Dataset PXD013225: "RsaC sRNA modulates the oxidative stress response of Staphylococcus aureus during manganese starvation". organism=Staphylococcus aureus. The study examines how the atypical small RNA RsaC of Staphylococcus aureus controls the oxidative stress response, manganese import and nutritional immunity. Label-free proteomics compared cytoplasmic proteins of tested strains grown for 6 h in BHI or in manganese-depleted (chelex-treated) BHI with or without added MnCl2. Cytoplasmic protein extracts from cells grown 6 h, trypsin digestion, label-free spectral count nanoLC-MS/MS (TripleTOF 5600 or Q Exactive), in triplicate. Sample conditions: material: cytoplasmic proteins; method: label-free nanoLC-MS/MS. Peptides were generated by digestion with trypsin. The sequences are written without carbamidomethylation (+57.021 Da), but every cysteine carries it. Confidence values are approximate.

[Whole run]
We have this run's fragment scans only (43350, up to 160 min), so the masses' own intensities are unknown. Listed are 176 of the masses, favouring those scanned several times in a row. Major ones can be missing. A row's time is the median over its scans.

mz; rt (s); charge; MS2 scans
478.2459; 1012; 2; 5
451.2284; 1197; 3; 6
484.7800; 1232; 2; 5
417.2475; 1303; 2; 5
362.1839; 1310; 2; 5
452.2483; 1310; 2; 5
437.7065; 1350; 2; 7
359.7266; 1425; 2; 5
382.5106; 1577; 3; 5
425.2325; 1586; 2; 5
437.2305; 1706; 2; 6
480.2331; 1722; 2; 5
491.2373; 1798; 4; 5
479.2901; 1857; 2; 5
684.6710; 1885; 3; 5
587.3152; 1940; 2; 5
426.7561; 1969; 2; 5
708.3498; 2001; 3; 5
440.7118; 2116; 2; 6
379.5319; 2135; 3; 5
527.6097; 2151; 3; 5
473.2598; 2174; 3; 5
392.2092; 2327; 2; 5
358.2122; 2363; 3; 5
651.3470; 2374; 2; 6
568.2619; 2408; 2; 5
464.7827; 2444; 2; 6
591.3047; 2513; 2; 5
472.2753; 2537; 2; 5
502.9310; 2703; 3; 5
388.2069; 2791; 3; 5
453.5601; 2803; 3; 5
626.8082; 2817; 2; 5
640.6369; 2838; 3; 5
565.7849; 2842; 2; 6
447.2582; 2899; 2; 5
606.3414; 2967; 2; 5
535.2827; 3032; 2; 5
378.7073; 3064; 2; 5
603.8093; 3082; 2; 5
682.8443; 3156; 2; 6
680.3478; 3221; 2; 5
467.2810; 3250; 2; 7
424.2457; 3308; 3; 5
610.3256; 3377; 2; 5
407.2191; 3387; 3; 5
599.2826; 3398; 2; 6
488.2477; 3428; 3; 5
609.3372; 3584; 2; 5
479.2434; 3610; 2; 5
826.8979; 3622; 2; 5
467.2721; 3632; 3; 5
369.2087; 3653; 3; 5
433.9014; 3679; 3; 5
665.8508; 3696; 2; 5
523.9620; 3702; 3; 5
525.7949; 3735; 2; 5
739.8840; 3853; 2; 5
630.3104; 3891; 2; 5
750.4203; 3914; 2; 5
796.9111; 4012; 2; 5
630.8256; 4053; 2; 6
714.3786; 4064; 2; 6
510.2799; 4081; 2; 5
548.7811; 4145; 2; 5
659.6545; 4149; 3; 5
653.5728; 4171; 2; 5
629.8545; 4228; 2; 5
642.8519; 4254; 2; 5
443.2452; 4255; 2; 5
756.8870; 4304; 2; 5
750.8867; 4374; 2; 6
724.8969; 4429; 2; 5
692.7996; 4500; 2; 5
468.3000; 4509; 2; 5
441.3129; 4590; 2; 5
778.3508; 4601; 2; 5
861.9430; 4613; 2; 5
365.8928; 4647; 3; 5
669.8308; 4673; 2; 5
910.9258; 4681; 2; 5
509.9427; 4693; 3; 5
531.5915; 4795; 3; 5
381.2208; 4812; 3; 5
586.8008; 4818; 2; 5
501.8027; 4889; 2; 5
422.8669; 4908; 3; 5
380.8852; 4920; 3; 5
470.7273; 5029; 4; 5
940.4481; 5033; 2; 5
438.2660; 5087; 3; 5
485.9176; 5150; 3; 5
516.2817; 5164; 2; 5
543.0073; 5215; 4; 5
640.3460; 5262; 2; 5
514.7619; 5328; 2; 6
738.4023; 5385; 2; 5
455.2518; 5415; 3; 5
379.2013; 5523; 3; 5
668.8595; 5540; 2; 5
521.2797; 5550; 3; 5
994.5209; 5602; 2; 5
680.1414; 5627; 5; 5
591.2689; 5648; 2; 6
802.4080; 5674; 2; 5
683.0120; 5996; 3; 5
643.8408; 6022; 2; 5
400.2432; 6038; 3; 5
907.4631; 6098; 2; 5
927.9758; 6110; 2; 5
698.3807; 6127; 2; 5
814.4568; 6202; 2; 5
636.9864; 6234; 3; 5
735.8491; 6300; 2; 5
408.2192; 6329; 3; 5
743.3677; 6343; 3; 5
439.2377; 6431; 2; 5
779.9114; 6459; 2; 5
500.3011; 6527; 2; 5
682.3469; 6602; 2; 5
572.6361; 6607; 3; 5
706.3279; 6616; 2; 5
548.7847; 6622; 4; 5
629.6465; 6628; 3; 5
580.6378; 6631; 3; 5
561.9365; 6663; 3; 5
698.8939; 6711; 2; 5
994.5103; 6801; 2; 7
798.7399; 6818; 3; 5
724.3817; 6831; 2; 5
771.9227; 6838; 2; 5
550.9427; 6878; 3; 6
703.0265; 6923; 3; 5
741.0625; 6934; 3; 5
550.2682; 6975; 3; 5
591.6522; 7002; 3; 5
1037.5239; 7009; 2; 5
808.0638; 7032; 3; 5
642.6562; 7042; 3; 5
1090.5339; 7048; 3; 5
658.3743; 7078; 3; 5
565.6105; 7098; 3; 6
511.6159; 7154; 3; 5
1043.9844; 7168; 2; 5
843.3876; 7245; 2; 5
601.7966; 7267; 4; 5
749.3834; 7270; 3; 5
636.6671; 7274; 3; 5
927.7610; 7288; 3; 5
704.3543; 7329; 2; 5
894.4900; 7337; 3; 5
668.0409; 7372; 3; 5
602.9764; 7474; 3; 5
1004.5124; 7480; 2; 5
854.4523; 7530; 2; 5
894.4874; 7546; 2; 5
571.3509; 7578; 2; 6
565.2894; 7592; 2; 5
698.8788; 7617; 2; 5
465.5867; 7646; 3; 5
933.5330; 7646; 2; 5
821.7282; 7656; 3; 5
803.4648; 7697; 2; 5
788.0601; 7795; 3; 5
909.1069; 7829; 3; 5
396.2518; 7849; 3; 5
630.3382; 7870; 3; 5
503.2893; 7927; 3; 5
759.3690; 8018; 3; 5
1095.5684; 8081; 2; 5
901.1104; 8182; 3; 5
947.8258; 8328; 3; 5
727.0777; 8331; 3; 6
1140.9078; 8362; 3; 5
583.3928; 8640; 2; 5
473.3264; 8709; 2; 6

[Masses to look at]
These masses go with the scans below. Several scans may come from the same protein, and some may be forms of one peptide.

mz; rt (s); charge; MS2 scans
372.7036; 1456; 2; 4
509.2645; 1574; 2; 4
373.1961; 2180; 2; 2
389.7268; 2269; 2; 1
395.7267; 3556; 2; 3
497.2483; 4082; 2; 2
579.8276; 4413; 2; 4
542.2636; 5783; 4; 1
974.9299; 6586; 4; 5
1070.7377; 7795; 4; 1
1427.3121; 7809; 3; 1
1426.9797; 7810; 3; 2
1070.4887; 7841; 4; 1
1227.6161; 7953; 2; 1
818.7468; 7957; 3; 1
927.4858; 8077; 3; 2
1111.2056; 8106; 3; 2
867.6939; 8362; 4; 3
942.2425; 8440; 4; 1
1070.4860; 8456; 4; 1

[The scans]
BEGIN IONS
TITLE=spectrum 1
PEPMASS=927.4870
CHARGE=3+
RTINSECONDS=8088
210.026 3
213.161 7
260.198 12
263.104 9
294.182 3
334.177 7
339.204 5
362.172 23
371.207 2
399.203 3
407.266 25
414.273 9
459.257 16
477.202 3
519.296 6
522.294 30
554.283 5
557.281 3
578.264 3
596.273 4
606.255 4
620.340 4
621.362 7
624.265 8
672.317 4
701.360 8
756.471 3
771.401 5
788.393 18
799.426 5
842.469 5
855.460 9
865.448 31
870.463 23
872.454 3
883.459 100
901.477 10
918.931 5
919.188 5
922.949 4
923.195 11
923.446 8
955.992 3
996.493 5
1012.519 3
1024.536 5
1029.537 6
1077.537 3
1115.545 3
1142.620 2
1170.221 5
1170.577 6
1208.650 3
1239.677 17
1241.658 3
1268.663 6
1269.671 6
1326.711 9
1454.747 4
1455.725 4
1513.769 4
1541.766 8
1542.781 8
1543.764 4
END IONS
Peptide: GIRVNCVAPGPFWSPLQISGGQPQSK, 90%
From: Oxidoreductase (QU38_05425, A0AA40JPE0)
Fragment matches:
883.46  y9-H2O
870.46  b8
788.39  y8
1239.68  y12
459.26  y4
901.48  y9
1326.71  y13
1542.78  b14 13C
1541.77  b14
701.36  y7
1269.67  b12 13C
1268.66  b12
1029.54  y10
842.47  a8
1024.54  b10
339.20  int(PLQ)
799.43  b7
1454.75  b13
1513.77  a14
620.34  y12++
672.32  int(PGPFWS)
955.99  y18++
399.20  int(PGPF)
1012.52  y10-NH3
1142.62  y11

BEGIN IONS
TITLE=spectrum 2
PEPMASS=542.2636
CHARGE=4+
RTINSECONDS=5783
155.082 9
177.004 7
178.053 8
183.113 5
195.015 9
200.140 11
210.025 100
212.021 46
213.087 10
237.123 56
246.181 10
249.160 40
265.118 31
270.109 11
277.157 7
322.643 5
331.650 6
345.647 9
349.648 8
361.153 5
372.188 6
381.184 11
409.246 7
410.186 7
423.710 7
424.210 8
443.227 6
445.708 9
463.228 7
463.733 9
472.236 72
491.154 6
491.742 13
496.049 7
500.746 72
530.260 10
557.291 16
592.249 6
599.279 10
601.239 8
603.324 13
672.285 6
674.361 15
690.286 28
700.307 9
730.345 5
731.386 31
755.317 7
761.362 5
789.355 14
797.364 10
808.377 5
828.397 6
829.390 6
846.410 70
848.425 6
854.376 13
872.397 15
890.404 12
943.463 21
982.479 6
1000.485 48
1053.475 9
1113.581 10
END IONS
Peptide: AKDGASCVTYIGPNGAGHYVK via the M+1 peak, 90%
From: 6-phosphogluconate dehydrogenase, decarboxylating (gnd, P63334)
Fragment matches:
731.39  y7
690.29  b7
872.40  b9-H2O
674.36  y6
789.36  b8
491.74  y10-NH3++
603.32  y5
890.40  b9
200.14  b2
530.26  b6
246.18  y2
345.65  b7++
463.73  y9-NH3++ 13C
445.71  b9++
1053.48  b10
463.23  y9-NH3++
409.25  y3
443.23  b5
672.29  b7-H2O
828.40  y8-NH3
372.19  b4
982.48  y10-NH3
183.11  b2-NH3
761.36  a8
361.15  int(CVT)

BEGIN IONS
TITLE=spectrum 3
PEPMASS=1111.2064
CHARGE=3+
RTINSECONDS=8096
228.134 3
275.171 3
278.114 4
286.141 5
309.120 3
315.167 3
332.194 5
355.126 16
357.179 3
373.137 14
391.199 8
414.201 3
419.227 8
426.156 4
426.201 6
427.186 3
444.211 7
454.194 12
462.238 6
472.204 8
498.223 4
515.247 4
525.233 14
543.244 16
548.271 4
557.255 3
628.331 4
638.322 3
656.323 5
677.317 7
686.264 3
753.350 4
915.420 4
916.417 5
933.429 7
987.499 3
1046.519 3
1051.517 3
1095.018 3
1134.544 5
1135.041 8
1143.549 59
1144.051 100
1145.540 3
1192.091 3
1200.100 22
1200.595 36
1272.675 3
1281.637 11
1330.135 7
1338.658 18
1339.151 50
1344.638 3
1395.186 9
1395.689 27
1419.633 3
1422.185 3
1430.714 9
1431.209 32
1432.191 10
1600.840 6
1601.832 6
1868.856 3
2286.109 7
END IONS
Peptide: EGADVAINYLPSEEQDAQEVRQVIEESGQK, 99%
From: Oxidoreductase (QU38_05425, A0AA40JPE0)
Fragment matches:
1143.55  b11
1339.15  y23++ 13C
1200.60  y21++ 13C
1395.69  y24++ 13C
1200.10  y21++
1338.66  y23++
543.24  b6
355.13  b4-H2O
373.14  b4
525.23  b6-H2O
454.19  b5-H2O
1281.64  y22++
1430.71  y25++
1395.19  y24++
472.20  b5
1135.04  y20-NH3++
391.20  int(INY)
419.23  y4
1330.14  y23-NH3++
677.32  y6
2286.11  y20
933.43  b9
444.21  a5
1601.83  y14 13C
462.24  int(AINY)
1600.84  y14
656.32  b7
1134.54  y20-H2O++
916.42  b9-NH3
286.14  int(ADV)
332.19  y3
548.27  y5
915.42  b9-H2O
753.35  b8-NH3
628.33  y11-NH3++
515.25  a6
278.11  int(NY)
1046.52  b10
1422.19  y25-NH3++
1272.68  y11
638.32  b7-H2O
357.18  int(QEV)
1051.52  y18++
686.26  int(PSEEQD)
1095.02  y19++
228.13  int(IN)
315.17  y3-NH3
275.17  y2

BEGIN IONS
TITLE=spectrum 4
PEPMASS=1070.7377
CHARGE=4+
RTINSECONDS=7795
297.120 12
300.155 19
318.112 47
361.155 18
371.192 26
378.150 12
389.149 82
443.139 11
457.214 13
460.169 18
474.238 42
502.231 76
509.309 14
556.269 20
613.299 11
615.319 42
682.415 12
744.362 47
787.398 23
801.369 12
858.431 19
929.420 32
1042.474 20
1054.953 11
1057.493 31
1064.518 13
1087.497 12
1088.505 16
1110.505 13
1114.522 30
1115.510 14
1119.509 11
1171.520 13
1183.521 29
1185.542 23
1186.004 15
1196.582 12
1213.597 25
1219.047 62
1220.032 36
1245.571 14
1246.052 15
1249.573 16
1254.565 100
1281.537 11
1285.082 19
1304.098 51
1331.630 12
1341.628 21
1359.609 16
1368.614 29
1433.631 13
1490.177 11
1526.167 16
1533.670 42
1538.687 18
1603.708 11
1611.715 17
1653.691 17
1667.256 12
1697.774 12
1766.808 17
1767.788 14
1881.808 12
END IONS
Peptide: MADAILEGQQGVSNEEVAAEQNIDLDEKEKSEETEATEE via the M+1 peak, 90%
From: Small ribosomal subunit protein uS2 (rpsB, P66543)
Fragment matches:
1254.57  y22++
389.15  b4
502.23  b5
1219.05  y21++
1304.10  y23++
318.11  b3
744.36  b7
1533.67  y27++
615.32  b6
474.24  a5
1057.49  b10
1114.52  b11
1368.61  y24++
1183.52  y20++
371.19  int(ADAI)
1213.60  b12
300.16  int(DAI)
1538.69  y13
460.17  int(SNEE)
361.16  a4
1611.72  y29++
1653.69  y14
1766.81  y15
1359.61  y37+++
1246.05  y22-NH3++
1245.57  y22-H2O++
1110.51  y19-NH3++
1881.81  y16
801.37  b8
1667.26  y30-NH3++
1196.58  b12-NH3
378.15  y3
1281.54  y11
1490.18  y26++
1054.95  y18++

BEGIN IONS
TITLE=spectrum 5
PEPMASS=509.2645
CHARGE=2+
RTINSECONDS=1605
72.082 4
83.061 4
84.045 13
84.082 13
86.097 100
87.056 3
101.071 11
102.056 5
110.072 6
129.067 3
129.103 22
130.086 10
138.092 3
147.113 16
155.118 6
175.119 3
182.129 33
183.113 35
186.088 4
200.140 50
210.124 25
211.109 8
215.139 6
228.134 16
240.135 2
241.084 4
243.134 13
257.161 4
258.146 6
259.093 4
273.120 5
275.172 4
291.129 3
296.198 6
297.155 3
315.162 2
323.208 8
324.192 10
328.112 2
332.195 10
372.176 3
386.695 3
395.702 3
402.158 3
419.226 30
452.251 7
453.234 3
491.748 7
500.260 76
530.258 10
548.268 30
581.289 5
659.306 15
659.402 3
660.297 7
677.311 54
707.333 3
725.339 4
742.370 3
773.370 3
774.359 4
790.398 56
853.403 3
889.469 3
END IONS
Relative to scan 3, this peptide measures about 2314.08 Da lighter. The peaks in common include that scan's y2, y3, y4, y5 and y6.
Peptide: QVIEESGQK, 99%
From: Oxidoreductase (QU38_05425, A0AA40JPE0)
Fragment matches:
86.10  imm(L/I)
500.26  p-H2O++
790.40  y7
677.31  y6
200.14  a2
419.23  y4
548.27  y5
210.12  b2-H2O
129.10  y1-H2O
147.11  y1
228.13  b2
659.31  y6-H2O
243.13  int(IE)
84.08  imm(K-NH3)
84.05  imm(E-H2O)
101.07  a1
324.19  b3-NH3
332.20  y3
130.09  y1-NH3
530.26  y5-H2O
323.21  b3-H2O
211.11  b2-NH3
452.25  b4-H2O
215.14  int(IE-CO)
258.15  y2-NH3
581.29  b5-H2O
102.06  imm(E)
273.12  int(SGQ)
259.09  int(EE)
72.08  imm(V)
275.17  y2
186.09  int(GQ)
241.08  int(EE-H2O)
257.16  y2-H2O
853.40  b8-H2O
889.47  y8
395.70  y7++
372.18  int(IEE)
773.37  y7-NH3
386.70  y7-H2O++
453.23  b4-NH3
315.16  y3-NH3

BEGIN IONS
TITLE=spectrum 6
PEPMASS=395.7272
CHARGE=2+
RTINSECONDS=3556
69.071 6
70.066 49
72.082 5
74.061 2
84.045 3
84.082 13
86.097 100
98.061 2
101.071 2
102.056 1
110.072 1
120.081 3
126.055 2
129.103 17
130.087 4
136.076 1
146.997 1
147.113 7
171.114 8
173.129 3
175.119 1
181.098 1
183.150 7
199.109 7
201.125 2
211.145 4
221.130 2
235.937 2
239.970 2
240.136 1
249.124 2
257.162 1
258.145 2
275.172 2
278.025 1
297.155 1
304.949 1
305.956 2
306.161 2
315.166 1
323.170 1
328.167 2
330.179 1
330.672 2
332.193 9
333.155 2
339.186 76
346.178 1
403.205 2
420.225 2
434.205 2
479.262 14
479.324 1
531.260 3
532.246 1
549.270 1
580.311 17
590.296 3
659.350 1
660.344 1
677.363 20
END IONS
Peptide: IPTFGQK, 99%
From: Oxidoreductase (QU38_05425, A0AA40JPE0)
Fragment matches:
86.10  imm(L/I)
339.19  y6++
70.07  imm(P)
677.36  y6
580.31  y5
129.10  y1-H2O
479.26  y4
84.08  imm(K-NH3)
332.19  y3
171.11  int(PT-CO)
147.11  y1
183.15  a2
199.11  int(PT)
130.09  y1-NH3
211.15  b2
120.08  imm(F)
84.05  imm(Q-NH3)
531.26  int(PTFGQ)
333.16  int(FGQ)
330.67  y6-NH3++
101.07  imm(Q)
74.06  imm(T)
258.15  y2-NH3
328.17  int(PTF-H2O)
249.12  int(TF)
434.21  int(TFGQ)
275.17  y2
221.13  int(TF-CO)
181.10  int(PT-H2O)
257.16  y2-H2O
659.35  y6-H2O
346.18  int(PTF)
330.18  y6-H2O++
240.14  y4++
315.17  y3-NH3

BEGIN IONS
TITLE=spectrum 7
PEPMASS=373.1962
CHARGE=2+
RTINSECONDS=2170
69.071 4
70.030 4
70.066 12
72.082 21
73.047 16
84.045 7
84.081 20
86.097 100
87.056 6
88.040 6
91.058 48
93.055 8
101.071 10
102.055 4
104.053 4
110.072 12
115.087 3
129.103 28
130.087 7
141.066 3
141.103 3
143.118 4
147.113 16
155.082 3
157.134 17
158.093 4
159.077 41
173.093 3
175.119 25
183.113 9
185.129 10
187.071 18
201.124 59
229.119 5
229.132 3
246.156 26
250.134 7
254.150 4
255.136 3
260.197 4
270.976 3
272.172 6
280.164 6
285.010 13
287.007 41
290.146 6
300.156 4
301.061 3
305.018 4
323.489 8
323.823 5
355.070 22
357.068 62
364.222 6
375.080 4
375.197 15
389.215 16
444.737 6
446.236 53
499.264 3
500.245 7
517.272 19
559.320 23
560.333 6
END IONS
Peptide: N[Deamidated]AIAEAR, 98%
From: Small ribosomal subunit protein uS2 (rpsB, P66543)
Fragment matches:
86.10  imm(L/I)
446.24  y4
159.08  a2
246.16  y2
175.12  y1
559.32  y5
187.07  b2
375.20  y3
84.05  imm(E-H2O)
88.04  a1
280.16  y5++
102.06  imm(E)
158.09  y1-NH3
300.16  b3
229.13  y2-NH3

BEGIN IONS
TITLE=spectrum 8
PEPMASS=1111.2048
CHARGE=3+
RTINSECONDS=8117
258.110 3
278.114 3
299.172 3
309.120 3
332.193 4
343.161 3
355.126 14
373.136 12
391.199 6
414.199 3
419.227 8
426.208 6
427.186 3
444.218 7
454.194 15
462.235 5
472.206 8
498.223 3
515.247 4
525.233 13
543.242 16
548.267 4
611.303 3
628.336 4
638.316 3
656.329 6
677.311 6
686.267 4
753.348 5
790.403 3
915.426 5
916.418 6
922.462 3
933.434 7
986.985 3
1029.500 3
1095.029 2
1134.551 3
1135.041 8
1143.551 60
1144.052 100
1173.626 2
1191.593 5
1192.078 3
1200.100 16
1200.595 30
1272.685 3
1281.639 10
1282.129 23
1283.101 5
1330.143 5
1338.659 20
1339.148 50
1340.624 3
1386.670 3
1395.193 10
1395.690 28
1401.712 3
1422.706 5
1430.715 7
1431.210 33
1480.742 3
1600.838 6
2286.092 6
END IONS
The same precursor as scan 3 and at about the same time. Recurring here: scan 3's y14, y19++, y20, y21++, y22++, y23++, y24++ and y25++.
Peptide: EGADVAINYLPSEEQDAQEVRQVIEESGQK, 99%
From: Oxidoreductase (QU38_05425, A0AA40JPE0)
Fragment matches:
1143.55  b11
1200.60  y21++ 13C
1395.69  y24++ 13C
1338.66  y23++
1200.10  y21++
543.24  b6
454.19  b5-H2O
355.13  b4-H2O
525.23  b6-H2O
373.14  b4
1395.19  y24++
1281.64  y22++
472.21  b5
1135.04  y20-NH3++
419.23  y4
933.43  b9
1430.72  y25++
916.42  b9-NH3
1600.84  y14
656.33  b7
2286.09  y20
677.31  y6
391.20  int(INY)
462.24  int(AINY)
1330.14  y23-NH3++
753.35  b8-NH3
915.43  b9-H2O
1191.59  y21-NH3++
515.25  a6
548.27  y5
686.27  int(PSEEQD)
332.19  y3
628.34  y11-NH3++
638.32  b7-H2O
1272.69  y11
278.11  int(NY)
343.16  int(GADV)
790.40  y7
299.17  int(AIN)
922.46  y16++
1386.67  y24-NH3++
1029.50  b10-NH3
1134.55  y20-H2O++
1401.71  y12
986.99  y17++
258.11  b3
1095.03  y19++
1173.63  y10

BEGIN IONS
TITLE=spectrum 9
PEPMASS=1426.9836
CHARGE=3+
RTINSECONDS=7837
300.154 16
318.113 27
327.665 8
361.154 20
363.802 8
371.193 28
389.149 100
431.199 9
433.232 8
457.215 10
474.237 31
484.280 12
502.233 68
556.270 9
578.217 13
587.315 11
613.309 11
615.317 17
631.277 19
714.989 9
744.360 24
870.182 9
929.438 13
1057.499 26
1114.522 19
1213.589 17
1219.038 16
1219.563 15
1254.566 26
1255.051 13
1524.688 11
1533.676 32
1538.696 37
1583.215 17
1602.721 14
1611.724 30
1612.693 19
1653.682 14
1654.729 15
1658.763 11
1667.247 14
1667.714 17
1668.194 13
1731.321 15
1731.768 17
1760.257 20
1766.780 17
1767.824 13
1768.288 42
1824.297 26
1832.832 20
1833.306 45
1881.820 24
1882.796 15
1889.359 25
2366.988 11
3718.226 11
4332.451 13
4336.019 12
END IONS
Peptide: MADAILEGQQGVSNEEVAAEQNIDLDEKEKSEETEATEE, 90%
From: Small ribosomal subunit protein uS2 (rpsB, P66543)
Fragment matches:
389.15  b4
502.23  b5
1768.29  y32++
1538.70  y13
1533.68  y27++
474.24  a5
1611.72  y29++
371.19  int(ADAI)
318.11  b3
1254.57  y22++
1057.50  b10
1824.30  y33-NH3++
1889.36  y34++
1881.82  y16
744.36  b7
1832.83  y33++
361.15  a4
1114.52  b11
615.32  b6
1766.78  y15
1213.59  b12
1583.22  y28++
1219.04  y21++
300.15  int(DAI)
1654.73  b16-H2O
1602.72  y29-H2O++
1667.25  y30-NH3++
1653.68  y14
929.44  b9
1524.69  y27-H2O++

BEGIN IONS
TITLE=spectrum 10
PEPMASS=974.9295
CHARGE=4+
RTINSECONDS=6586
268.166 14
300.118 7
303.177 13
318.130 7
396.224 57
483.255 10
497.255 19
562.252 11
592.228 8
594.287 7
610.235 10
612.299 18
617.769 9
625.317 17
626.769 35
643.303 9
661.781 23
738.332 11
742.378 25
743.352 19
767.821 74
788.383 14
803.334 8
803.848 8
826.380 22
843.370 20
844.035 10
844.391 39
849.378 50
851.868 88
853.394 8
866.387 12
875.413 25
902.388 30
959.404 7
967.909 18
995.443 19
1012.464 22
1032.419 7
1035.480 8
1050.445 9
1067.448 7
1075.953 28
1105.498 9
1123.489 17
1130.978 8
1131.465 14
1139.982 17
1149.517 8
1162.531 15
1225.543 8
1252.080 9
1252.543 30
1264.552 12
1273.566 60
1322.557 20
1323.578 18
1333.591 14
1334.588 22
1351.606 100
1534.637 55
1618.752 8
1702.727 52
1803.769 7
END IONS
Peptide: TTDYEKQEQEVPGLQSEMTPAPDCGETSYQGHQR, 99%
From: Oxidoreductase (QU38_05425, A0AA40JPE0)
Fragment matches:
1351.61  b11
851.87  y15++
767.82  y13++
1273.57  y23++
396.22  int(PGLQ)
1534.64  y13
1702.73  y15
849.38  y23+++
626.77  b10++
902.39  y16++
1252.54  b10
1075.95  y19++
875.41  y7
661.78  y11++
1334.59  b11-NH3
1322.56  y11
497.26  y4
995.44  b8
612.30  int(PGLQSE)
967.91  y17++
625.32  y5
1139.98  y20++
1123.49  b9
1162.53  y10
268.17  int(PGL)
1333.59  b11-H2O
788.38  y6
1131.47  y20-NH3++
303.18  y2
866.39  b7
1264.55  y23-H2O++
562.25  b9++
738.33  b6
610.24  b5
483.26  int(PGLQS)
617.77  b10-H2O++
1105.50  y9
1130.98  y20-H2O++
1618.75  b14
803.33  y14++
592.23  b5-H2O
1803.77  y16
300.12  b3-H2O
1032.42  y18++
1067.45  y19-NH3++
959.40  y17-NH3++
318.13  b3

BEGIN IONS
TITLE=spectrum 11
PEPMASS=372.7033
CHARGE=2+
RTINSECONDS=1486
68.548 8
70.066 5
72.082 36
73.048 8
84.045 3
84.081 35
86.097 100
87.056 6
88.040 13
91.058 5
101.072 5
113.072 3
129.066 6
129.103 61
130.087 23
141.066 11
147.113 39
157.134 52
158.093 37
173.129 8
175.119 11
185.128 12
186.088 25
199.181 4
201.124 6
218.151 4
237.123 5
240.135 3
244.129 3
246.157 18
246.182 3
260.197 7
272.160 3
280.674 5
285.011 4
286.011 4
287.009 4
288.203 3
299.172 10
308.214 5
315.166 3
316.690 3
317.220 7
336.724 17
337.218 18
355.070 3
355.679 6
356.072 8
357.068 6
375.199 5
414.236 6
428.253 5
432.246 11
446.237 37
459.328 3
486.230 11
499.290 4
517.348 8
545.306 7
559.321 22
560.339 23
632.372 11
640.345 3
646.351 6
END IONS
Against scan 7, the neutral mass is about 0.99 Da lighter. The peaks in common include scan 7's y1, y2, y3, y4 and y5. Moved by the same mass: that scan's b2 to 186.09, b3 to 299.17.
Peptide: NAIAEAR, 99%
From: Small ribosomal subunit protein uS2 (rpsB, P66543)
Fragment matches:
86.10  imm(L/I)
158.09  a2
446.24  y4
186.09  b2
559.32  y5
246.16  y2
175.12  y1
299.17  b3
87.06  a1
375.20  y3
84.05  imm(E-H2O)
Looks chimeric with: ALKDAVK (2+), giving y1 147.11, b2 185.13, y2 246.18, y3 317.22, b4 428.25, y4 432.25, b5 499.29, y5 560.34

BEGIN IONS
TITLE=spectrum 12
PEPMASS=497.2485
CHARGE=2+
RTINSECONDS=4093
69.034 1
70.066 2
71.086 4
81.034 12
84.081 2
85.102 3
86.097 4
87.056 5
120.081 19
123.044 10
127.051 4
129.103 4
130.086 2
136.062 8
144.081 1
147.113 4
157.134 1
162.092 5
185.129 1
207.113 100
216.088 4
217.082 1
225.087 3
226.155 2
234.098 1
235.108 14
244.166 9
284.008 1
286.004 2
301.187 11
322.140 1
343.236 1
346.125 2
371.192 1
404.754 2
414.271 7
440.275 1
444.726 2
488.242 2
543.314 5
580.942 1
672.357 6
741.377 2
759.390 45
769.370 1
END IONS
Peptide: SFSEELGPK, 99%
From: Oxidoreductase (QU38_05425, A0AA40JPE0)
Fragment matches:
207.11  a2
759.39  y7
120.08  imm(F)
235.11  b2
301.19  y3
244.17  y2
414.27  y4
672.36  y6
543.31  y5
86.10  imm(L/I)
129.10  y1-H2O
147.11  y1
488.24  p-H2O++
70.07  imm(P)
346.13  int(SEE)
84.08  imm(K-NH3)
130.09  y1-NH3
741.38  y7-H2O
444.73  y8-H2O++
226.16  y2-H2O
322.14  b3
371.19  y7-H2O++
217.08  int(SE)

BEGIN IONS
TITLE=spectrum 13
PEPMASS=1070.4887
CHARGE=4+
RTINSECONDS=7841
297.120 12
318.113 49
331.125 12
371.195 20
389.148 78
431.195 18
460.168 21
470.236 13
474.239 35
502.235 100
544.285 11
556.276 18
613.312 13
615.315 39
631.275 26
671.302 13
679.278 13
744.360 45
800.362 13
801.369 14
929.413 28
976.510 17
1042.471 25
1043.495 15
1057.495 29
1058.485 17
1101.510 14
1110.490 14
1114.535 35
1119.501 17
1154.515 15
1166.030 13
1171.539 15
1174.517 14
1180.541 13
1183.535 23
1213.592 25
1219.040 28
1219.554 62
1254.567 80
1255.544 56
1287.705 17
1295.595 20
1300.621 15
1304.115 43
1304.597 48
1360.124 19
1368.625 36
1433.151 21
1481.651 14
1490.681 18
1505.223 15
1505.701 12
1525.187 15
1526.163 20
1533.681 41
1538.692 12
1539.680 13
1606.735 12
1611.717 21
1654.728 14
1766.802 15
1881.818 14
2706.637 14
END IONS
The same neutral mass as scan 9, at another charge and at about the same time. The peaks in common include scan 9's b12, y13, y15, y16, y21++, y22++, y27++ and y29++.
Peptide: MADAILEGQQGVSNEEVAAEQNIDLDEKEKSEETEATEE, 99%
From: Small ribosomal subunit protein uS2 (rpsB, P66543)
Fragment matches:
502.24  b5
1254.57  y22++
389.15  b4
318.11  b3
744.36  b7
1304.12  y23++
1533.68  y27++
615.32  b6
1368.63  y24++
474.24  a5
1114.54  b11
1057.50  b10
1219.04  y21++
1213.59  b12
1183.54  y20++
1611.72  y29++
1433.15  y25++
460.17  int(SNEE)
371.20  int(ADAI)
1295.60  y23-NH3++
1360.12  y24-NH3++
1490.68  b28-H2O++
1525.19  y27-NH3++
1766.80  y15
1300.62  b13
1654.73  b16-H2O
1881.82  y16
1481.65  y26-NH3++
1174.52  y20-H2O++
801.37  b8
1110.49  y19-NH3++
679.28  y6
331.13  int(SNE)
1538.69  y13

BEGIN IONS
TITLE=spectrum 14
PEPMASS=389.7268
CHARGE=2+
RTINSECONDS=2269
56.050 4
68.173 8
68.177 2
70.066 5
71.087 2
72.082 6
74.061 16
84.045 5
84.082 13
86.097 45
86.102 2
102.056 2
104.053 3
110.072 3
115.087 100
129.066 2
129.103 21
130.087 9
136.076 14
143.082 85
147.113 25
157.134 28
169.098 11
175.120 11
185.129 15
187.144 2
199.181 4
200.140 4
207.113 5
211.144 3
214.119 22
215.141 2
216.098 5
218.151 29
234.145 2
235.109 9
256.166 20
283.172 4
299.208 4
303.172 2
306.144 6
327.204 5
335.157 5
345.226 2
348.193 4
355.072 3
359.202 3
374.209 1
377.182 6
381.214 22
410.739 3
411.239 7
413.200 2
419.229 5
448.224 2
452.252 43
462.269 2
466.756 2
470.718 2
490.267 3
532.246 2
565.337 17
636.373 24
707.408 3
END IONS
Peptide: AAAIAYAK, 99%
From: Oxidoreductase (QU38_05425, A0AA40JPE0)
Fragment matches:
115.09  a2
143.08  b2
86.10  imm(L/I)
452.25  y4
218.15  y2
157.13  int(AI-CO)
147.11  y1
636.37  y6
381.21  y3
214.12  b3
129.10  y1-H2O
256.17  int(AAI)
565.34  y5
185.13  int(AI)
136.08  imm(Y)
84.08  imm(K-NH3)
130.09  y1-NH3
235.11  int(AY)
306.14  int(AYA)
327.20  b4
207.11  int(AY-CO)
419.23  int(AIAY)
299.21  a4
348.19  int(IAY)
200.14  y2-H2O
283.17  y5++
707.41  y7

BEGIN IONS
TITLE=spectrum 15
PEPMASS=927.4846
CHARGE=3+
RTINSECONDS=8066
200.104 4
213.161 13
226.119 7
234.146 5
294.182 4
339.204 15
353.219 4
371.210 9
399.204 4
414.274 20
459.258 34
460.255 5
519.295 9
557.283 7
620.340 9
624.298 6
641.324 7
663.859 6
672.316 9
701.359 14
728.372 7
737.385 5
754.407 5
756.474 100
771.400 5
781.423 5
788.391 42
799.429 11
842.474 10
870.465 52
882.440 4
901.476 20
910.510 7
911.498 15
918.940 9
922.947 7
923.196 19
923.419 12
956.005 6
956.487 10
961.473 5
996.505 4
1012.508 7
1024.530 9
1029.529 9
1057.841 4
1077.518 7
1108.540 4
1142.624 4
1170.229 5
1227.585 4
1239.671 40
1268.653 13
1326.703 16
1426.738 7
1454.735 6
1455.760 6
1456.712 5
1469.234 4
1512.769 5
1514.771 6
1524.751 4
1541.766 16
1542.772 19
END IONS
Same precursor as scan 1 and at about the same time. Shared peaks include scan 1's y8, y9, y10, y11, y12, y12++, y13 and y18++.
Peptide: GIRVNCVAPGPFWSPLQISGGQPQSK, 99%
From: Oxidoreductase (QU38_05425, A0AA40JPE0)
Fragment matches:
870.47  b8
788.39  y8
1239.67  y12
459.26  y4
901.48  y9
1542.77  b14 13C
1326.70  y13
1541.77  b14
339.20  int(PLQ)
701.36  y7
1268.65  b12
799.43  b7
842.47  a8
1029.53  y10
1024.53  b10
620.34  y12++
672.32  int(PGPFWS)
226.12  int(QP)
1426.74  a13
1012.51  y10-NH3
1454.74  b13
663.86  y13++
956.01  y18++
1512.77  y14
781.42  b7-H2O
771.40  b14++
234.15  y2
1142.62  y11
399.20  int(PGPF)
1524.75  b14-NH3

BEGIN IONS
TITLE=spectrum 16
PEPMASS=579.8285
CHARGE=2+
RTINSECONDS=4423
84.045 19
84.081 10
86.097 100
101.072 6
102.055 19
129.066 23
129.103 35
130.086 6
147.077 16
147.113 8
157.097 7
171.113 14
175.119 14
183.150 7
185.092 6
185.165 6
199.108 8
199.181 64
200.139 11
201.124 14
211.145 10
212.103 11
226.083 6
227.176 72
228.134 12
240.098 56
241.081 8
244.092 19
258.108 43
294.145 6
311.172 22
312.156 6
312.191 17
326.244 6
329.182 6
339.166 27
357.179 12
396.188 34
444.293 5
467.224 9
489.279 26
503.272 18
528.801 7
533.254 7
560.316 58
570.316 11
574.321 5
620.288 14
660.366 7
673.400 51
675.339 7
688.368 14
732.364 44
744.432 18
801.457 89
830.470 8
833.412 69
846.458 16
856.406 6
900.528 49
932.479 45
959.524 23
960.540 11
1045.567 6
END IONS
Peptide: ILVTGGDSAIGR, 95%
From: a variant or close relative of Oxidoreductase (QU38_05425, A0AA40JPE0)
Fragment matches:
86.10  imm(L/I)
227.18  b2
833.41  y9
199.18  a2
932.48  y10
732.36  y8
175.12  y1
675.34  y7
1045.57  y11
326.24  b3
Looks chimeric with: AKEGITDGLVR (2+), giving b2 200.14, b3 329.18, y4 444.29, y6 660.37, y8 830.47

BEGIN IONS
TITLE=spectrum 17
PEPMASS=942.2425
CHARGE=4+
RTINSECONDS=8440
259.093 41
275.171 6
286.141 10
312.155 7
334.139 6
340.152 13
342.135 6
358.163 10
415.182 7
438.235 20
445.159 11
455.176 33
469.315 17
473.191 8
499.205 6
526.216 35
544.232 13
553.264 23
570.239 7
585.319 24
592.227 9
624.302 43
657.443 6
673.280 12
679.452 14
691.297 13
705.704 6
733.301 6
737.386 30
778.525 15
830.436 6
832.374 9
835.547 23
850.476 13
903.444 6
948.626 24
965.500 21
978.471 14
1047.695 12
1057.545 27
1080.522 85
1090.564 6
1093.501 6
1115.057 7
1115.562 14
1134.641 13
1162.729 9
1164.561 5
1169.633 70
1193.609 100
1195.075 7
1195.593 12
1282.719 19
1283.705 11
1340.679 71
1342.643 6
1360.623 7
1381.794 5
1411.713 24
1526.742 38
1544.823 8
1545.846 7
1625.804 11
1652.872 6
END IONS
Peptide: KLNIPIVGIVDTNCDPDEIDYVIPANDDAIRAVK, 90%
From: Small ribosomal subunit protein uS2 (rpsB, P66543)
Fragment matches:
1169.63  y11
1057.55  y19++
948.63  b9
585.32  y11++
835.55  b8
1282.72  y12
469.32  b4
778.53  b7
1115.56  y20++ 13C
679.45  b6
340.15  int(DEI-H2O)
1047.70  b10
358.16  int(DEI)
1162.73  b11
473.19  int(DEID)
1115.06  y20++
1195.08  y21++
415.18  int(DDAI)
570.24  int(PDEID)
830.44  y15++
657.44  y6
733.30  int(PDEIDY)
275.17  b5-NH3++
1652.87  b15
1381.79  y13

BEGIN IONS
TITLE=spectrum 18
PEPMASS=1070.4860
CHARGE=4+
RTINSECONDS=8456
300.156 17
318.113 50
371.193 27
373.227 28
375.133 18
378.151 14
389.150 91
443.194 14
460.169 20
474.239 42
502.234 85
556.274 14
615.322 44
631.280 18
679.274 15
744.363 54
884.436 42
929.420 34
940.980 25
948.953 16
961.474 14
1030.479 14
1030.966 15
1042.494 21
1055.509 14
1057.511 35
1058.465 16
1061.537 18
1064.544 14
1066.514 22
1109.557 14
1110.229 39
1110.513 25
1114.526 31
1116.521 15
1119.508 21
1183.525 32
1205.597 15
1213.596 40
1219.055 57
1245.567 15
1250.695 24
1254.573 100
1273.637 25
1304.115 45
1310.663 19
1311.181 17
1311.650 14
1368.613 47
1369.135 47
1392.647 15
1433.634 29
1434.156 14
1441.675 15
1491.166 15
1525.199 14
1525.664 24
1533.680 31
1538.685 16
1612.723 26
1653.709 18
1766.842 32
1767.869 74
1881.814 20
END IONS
Same precursor as scan 13, but 10 min later. The peaks in common include that scan's y13, y16, y20++, y21++, y22++, y23++, y24++ and y27++.
Peptide: MADAILEGQQGVSNEEVAAEQNIDLDEKEKSEETEATEE, 90%
From: Small ribosomal subunit protein uS2 (rpsB, P66543)
Fragment matches:
1254.57  y22++
389.15  b4
502.23  b5
1219.06  y21++
744.36  b7
318.11  b3
1368.61  y24++
1304.12  y23++
615.32  b6
474.24  a5
1213.60  b12
1057.51  b10
1183.53  y20++
1533.68  y27++
1114.53  b11
371.19  int(ADAI)
1881.81  y16
460.17  int(SNEE)
1653.71  y14
300.16  int(DAI)
1538.69  y13
1245.57  y22-H2O++
679.27  y6
443.19  int(EGQQ)
378.15  y3

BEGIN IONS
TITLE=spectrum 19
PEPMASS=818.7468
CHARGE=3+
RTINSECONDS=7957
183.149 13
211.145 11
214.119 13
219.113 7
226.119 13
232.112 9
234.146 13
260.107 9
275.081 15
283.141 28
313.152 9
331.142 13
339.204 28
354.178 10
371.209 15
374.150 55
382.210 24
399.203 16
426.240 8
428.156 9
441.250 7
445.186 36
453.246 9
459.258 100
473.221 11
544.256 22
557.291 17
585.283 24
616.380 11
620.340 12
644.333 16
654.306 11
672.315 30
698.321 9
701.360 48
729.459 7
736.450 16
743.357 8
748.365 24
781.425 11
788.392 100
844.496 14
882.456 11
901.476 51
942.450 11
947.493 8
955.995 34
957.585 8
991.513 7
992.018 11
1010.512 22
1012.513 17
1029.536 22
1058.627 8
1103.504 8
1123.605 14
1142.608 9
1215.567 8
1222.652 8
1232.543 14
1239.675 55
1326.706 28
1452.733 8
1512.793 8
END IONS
Compared with scan 15, this peptide measures about 326.21 Da lighter. Recurring here: scan 15's y8, y9, y10, y12, y12++, y13, y14 and y18++. Moved by the same mass: that scan's b7 to 473.22 (b4 here), b8 to 544.26 (b5 here), b12 to 942.45 (b9 here), b14 to 1215.57 (b11 here).
Peptide: VNCVAPGPFWSPLQISGGQPQSK, 99%
From: Oxidoreductase (QU38_05425, A0AA40JPE0)
Fragment matches:
459.26  y4
788.39  y8
374.15  b3
1239.68  y12
901.48  y9
701.36  y7
445.19  int(NCVA)
956.00  y18++
672.32  int(PGPFWS)
1326.71  y13
283.14  int(GQP)
339.20  int(PLQ)
585.28  int(PGPFW)
544.26  b5
1029.54  y10
1012.51  y10-NH3
644.33  y6
399.20  int(PGPF)
275.08  int(NC)
226.12  int(QP)
234.15  y2
214.12  b2
183.15  int(PL-CO)
331.14  int(CVA)
620.34  y12++
211.15  int(PL)
992.02  y19++ 13C
942.45  b9
473.22  b4
354.18  int(QPQ)
260.11  int(CV)
313.15  int(PQS)
232.11  int(CV-CO)
1215.57  b11
1512.79  y14
1222.65  y12-NH3
991.51  y19++
441.25  y4-H2O

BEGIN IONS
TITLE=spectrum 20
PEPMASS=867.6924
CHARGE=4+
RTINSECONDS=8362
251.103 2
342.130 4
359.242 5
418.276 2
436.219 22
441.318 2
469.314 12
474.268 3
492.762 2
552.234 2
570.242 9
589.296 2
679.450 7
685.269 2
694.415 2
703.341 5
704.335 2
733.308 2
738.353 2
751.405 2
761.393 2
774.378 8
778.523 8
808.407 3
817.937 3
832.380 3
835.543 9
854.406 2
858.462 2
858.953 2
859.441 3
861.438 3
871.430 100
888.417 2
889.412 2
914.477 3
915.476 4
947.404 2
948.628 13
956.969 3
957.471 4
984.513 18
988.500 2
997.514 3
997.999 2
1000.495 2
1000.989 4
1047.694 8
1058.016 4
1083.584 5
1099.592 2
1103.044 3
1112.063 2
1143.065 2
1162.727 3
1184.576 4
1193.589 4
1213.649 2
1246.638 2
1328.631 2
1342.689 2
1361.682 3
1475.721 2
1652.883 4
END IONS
Relative to scan 17, this peptide measures about 298.20 Da lighter. Recurring here: that scan's b4, b6, b7, b8, b9, b10, b11 and b15. Shifted by that mass, divided by the ion's charge: scan 17's y6 to 359.24 (y3 here), y11 to 871.43 (y8 here), y11++ to 436.22 (y8++ here), y12 to 984.51 (y9 here), y13 to 1083.58 (y10 here).
Peptide: KLNIPIVGIVDTNCDPDEIDYVIPANDDAIR, 99%
From: Small ribosomal subunit protein uS2 (rpsB, P66543)
Fragment matches:
871.43  y8
436.22  y8++
984.51  y9
948.63  b9
469.31  b4
835.54  b8
570.24  int(PDEID)
778.52  b7
774.38  y7
1047.69  b10
679.45  b6
1083.58  y10
703.34  y6
359.24  y3
342.13  int(PDE)
1652.88  b15
1184.58  b21-NH3++
1162.73  b11
817.94  b15-H2O++
474.27  y4
997.51  b18++
1361.68  y12
1103.04  b20-NH3++
854.41  y8-NH3
492.76  y9++
441.32  a4
733.31  int(PDEIDY)
1246.64  y11
988.50  b18-H2O++
589.30  y5
418.28  b8++

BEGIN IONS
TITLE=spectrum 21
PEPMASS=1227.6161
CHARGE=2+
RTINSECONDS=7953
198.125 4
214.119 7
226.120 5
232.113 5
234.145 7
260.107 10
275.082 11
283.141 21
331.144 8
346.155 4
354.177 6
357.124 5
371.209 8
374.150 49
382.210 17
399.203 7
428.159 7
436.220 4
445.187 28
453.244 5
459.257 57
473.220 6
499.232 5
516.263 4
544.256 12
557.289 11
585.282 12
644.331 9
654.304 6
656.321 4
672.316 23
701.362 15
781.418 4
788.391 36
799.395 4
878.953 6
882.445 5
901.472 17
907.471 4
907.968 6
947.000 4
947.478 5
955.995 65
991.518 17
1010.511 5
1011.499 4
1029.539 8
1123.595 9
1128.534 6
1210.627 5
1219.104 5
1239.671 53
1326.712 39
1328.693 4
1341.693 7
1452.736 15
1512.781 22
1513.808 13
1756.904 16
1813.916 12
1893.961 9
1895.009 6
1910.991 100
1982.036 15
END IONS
Same neutral mass as scan 19, in a different charge state and at about the same time. The peaks in common include scan 19's y8, y9, y10, y12, y13, y14, y18++ and y19++.
Peptide: VNCVAPGPFWSPLQISGGQPQSK, 99%
From: Oxidoreductase (QU38_05425, A0AA40JPE0)
Fragment matches:
1910.99  y18
956.00  y18++
459.26  y4
1239.67  y12
374.15  b3
1326.71  y13
788.39  y8
445.19  int(NCVA)
672.32  int(PGPFWS)
1512.78  y14
283.14  int(GQP)
991.52  y19++
901.47  y9
1756.90  y16
701.36  y7
1982.04  y19
585.28  int(PGPFW)
1813.92  y17
544.26  b5
275.08  int(NC)
260.11  int(CV)
1893.96  y18-NH3
644.33  y6
331.14  int(CVA)
1029.54  y10
214.12  b2
234.15  y2
399.20  int(PGPF)
878.95  y16++
473.22  b4
354.18  int(QPQ)
1128.53  b10
907.97  y17++ 13C
232.11  int(CV-CO)
357.12  b3-NH3
226.12  int(QP)
947.48  y18-NH3++
1219.10  p-NH3++
907.47  y17++
516.26  a5
346.16  a3
947.00  y18-H2O++
198.13  int(QP-CO)

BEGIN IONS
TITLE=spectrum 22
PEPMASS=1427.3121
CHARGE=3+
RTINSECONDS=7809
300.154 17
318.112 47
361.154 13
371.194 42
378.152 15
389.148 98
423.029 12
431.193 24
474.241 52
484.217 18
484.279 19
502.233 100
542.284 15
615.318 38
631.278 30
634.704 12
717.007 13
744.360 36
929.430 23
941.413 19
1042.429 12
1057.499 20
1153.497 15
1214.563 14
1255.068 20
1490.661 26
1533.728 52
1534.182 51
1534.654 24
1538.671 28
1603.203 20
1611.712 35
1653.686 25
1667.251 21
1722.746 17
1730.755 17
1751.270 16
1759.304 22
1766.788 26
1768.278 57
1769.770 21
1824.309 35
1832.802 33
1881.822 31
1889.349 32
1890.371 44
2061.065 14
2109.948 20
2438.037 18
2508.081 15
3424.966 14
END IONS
Peptide: MADAILEGQQGVSNEEVAAEQNIDLDEKEKSEETEATEE via the M+1 peak, 90%
From: Small ribosomal subunit protein uS2 (rpsB, P66543)
Fragment matches:
502.23  b5
389.15  b4
1768.28  y32++
474.24  a5
318.11  b3
371.19  int(ADAI)
615.32  b6
744.36  b7
1824.31  y33-NH3++
1611.71  y29++
1832.80  y33++
1889.35  y34++
1881.82  y16
1538.67  y13
1766.79  y15
1653.69  y14
929.43  b9
1759.30  y32-H2O++
1667.25  y30-NH3++
1057.50  b10
1603.20  y29-NH3++
941.41  y16++
484.22  b5-H2O
300.15  int(DAI)
1730.76  y31-H2O++
378.15  y3
2508.08  y22
361.15  a4

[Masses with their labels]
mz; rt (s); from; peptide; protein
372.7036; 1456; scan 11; NAIAEAR; rpsB
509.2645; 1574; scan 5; QVIEESGQK; Oxidoreductase (A0AA40JPE0)
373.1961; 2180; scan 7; N[Deamidated]AIAEAR; rpsB
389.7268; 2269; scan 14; AAAIAYAK; Oxidoreductase (A0AA40JPE0)
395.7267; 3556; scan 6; IPTFGQK; Oxidoreductase (A0AA40JPE0)
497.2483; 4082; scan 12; SFSEELGPK; Oxidoreductase (A0AA40JPE0)
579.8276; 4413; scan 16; ILVTGGDSAIGR; a variant or close relative of Oxidoreductase (A0AA40JPE0)
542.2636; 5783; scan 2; AKDGASCVTYIGPNGAGHYVK via the M+1 peak; gnd
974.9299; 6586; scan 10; TTDYEKQEQEVPGLQSEMTPAPDCGETSYQGHQR; Oxidoreductase (A0AA40JPE0)
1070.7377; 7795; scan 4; MADAILEGQQGVSNEEVAAEQNIDLDEKEKSEETEATEE via the M+1 peak; rpsB
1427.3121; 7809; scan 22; MADAILEGQQGVSNEEVAAEQNIDLDEKEKSEETEATEE via the M+1 peak; rpsB
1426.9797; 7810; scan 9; MADAILEGQQGVSNEEVAAEQNIDLDEKEKSEETEATEE; rpsB
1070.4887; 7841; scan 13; MADAILEGQQGVSNEEVAAEQNIDLDEKEKSEETEATEE; rpsB
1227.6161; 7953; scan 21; VNCVAPGPFWSPLQISGGQPQSK; Oxidoreductase (A0AA40JPE0)
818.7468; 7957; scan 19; VNCVAPGPFWSPLQISGGQPQSK; Oxidoreductase (A0AA40JPE0)
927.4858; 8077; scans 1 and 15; GIRVNCVAPGPFWSPLQISGGQPQSK; Oxidoreductase (A0AA40JPE0)
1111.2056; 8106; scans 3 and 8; EGADVAINYLPSEEQDAQEVRQVIEESGQK; Oxidoreductase (A0AA40JPE0)
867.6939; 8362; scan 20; KLNIPIVGIVDTNCDPDEIDYVIPANDDAIR; rpsB
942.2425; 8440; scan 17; KLNIPIVGIVDTNCDPDEIDYVIPANDDAIRAVK; rpsB
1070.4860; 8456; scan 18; MADAILEGQQGVSNEEVAAEQNIDLDEKEKSEETEATEE; rpsB

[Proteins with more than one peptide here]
- Scans 1, 3, 5, 6, 8, 10, 12, 14, 15, 16, 19 and 21: 9 peptides of Oxidoreductase (QU38_05425, A0AA40JPE0) or of its close relatives.
- Scans 4, 7, 9, 11, 13, 17, 18, 20 and 22: 4 peptides of Small ribosomal subunit protein uS2 (rpsB, P66543). These scans cover residues 171-211 and 217-255 of its 255 residues.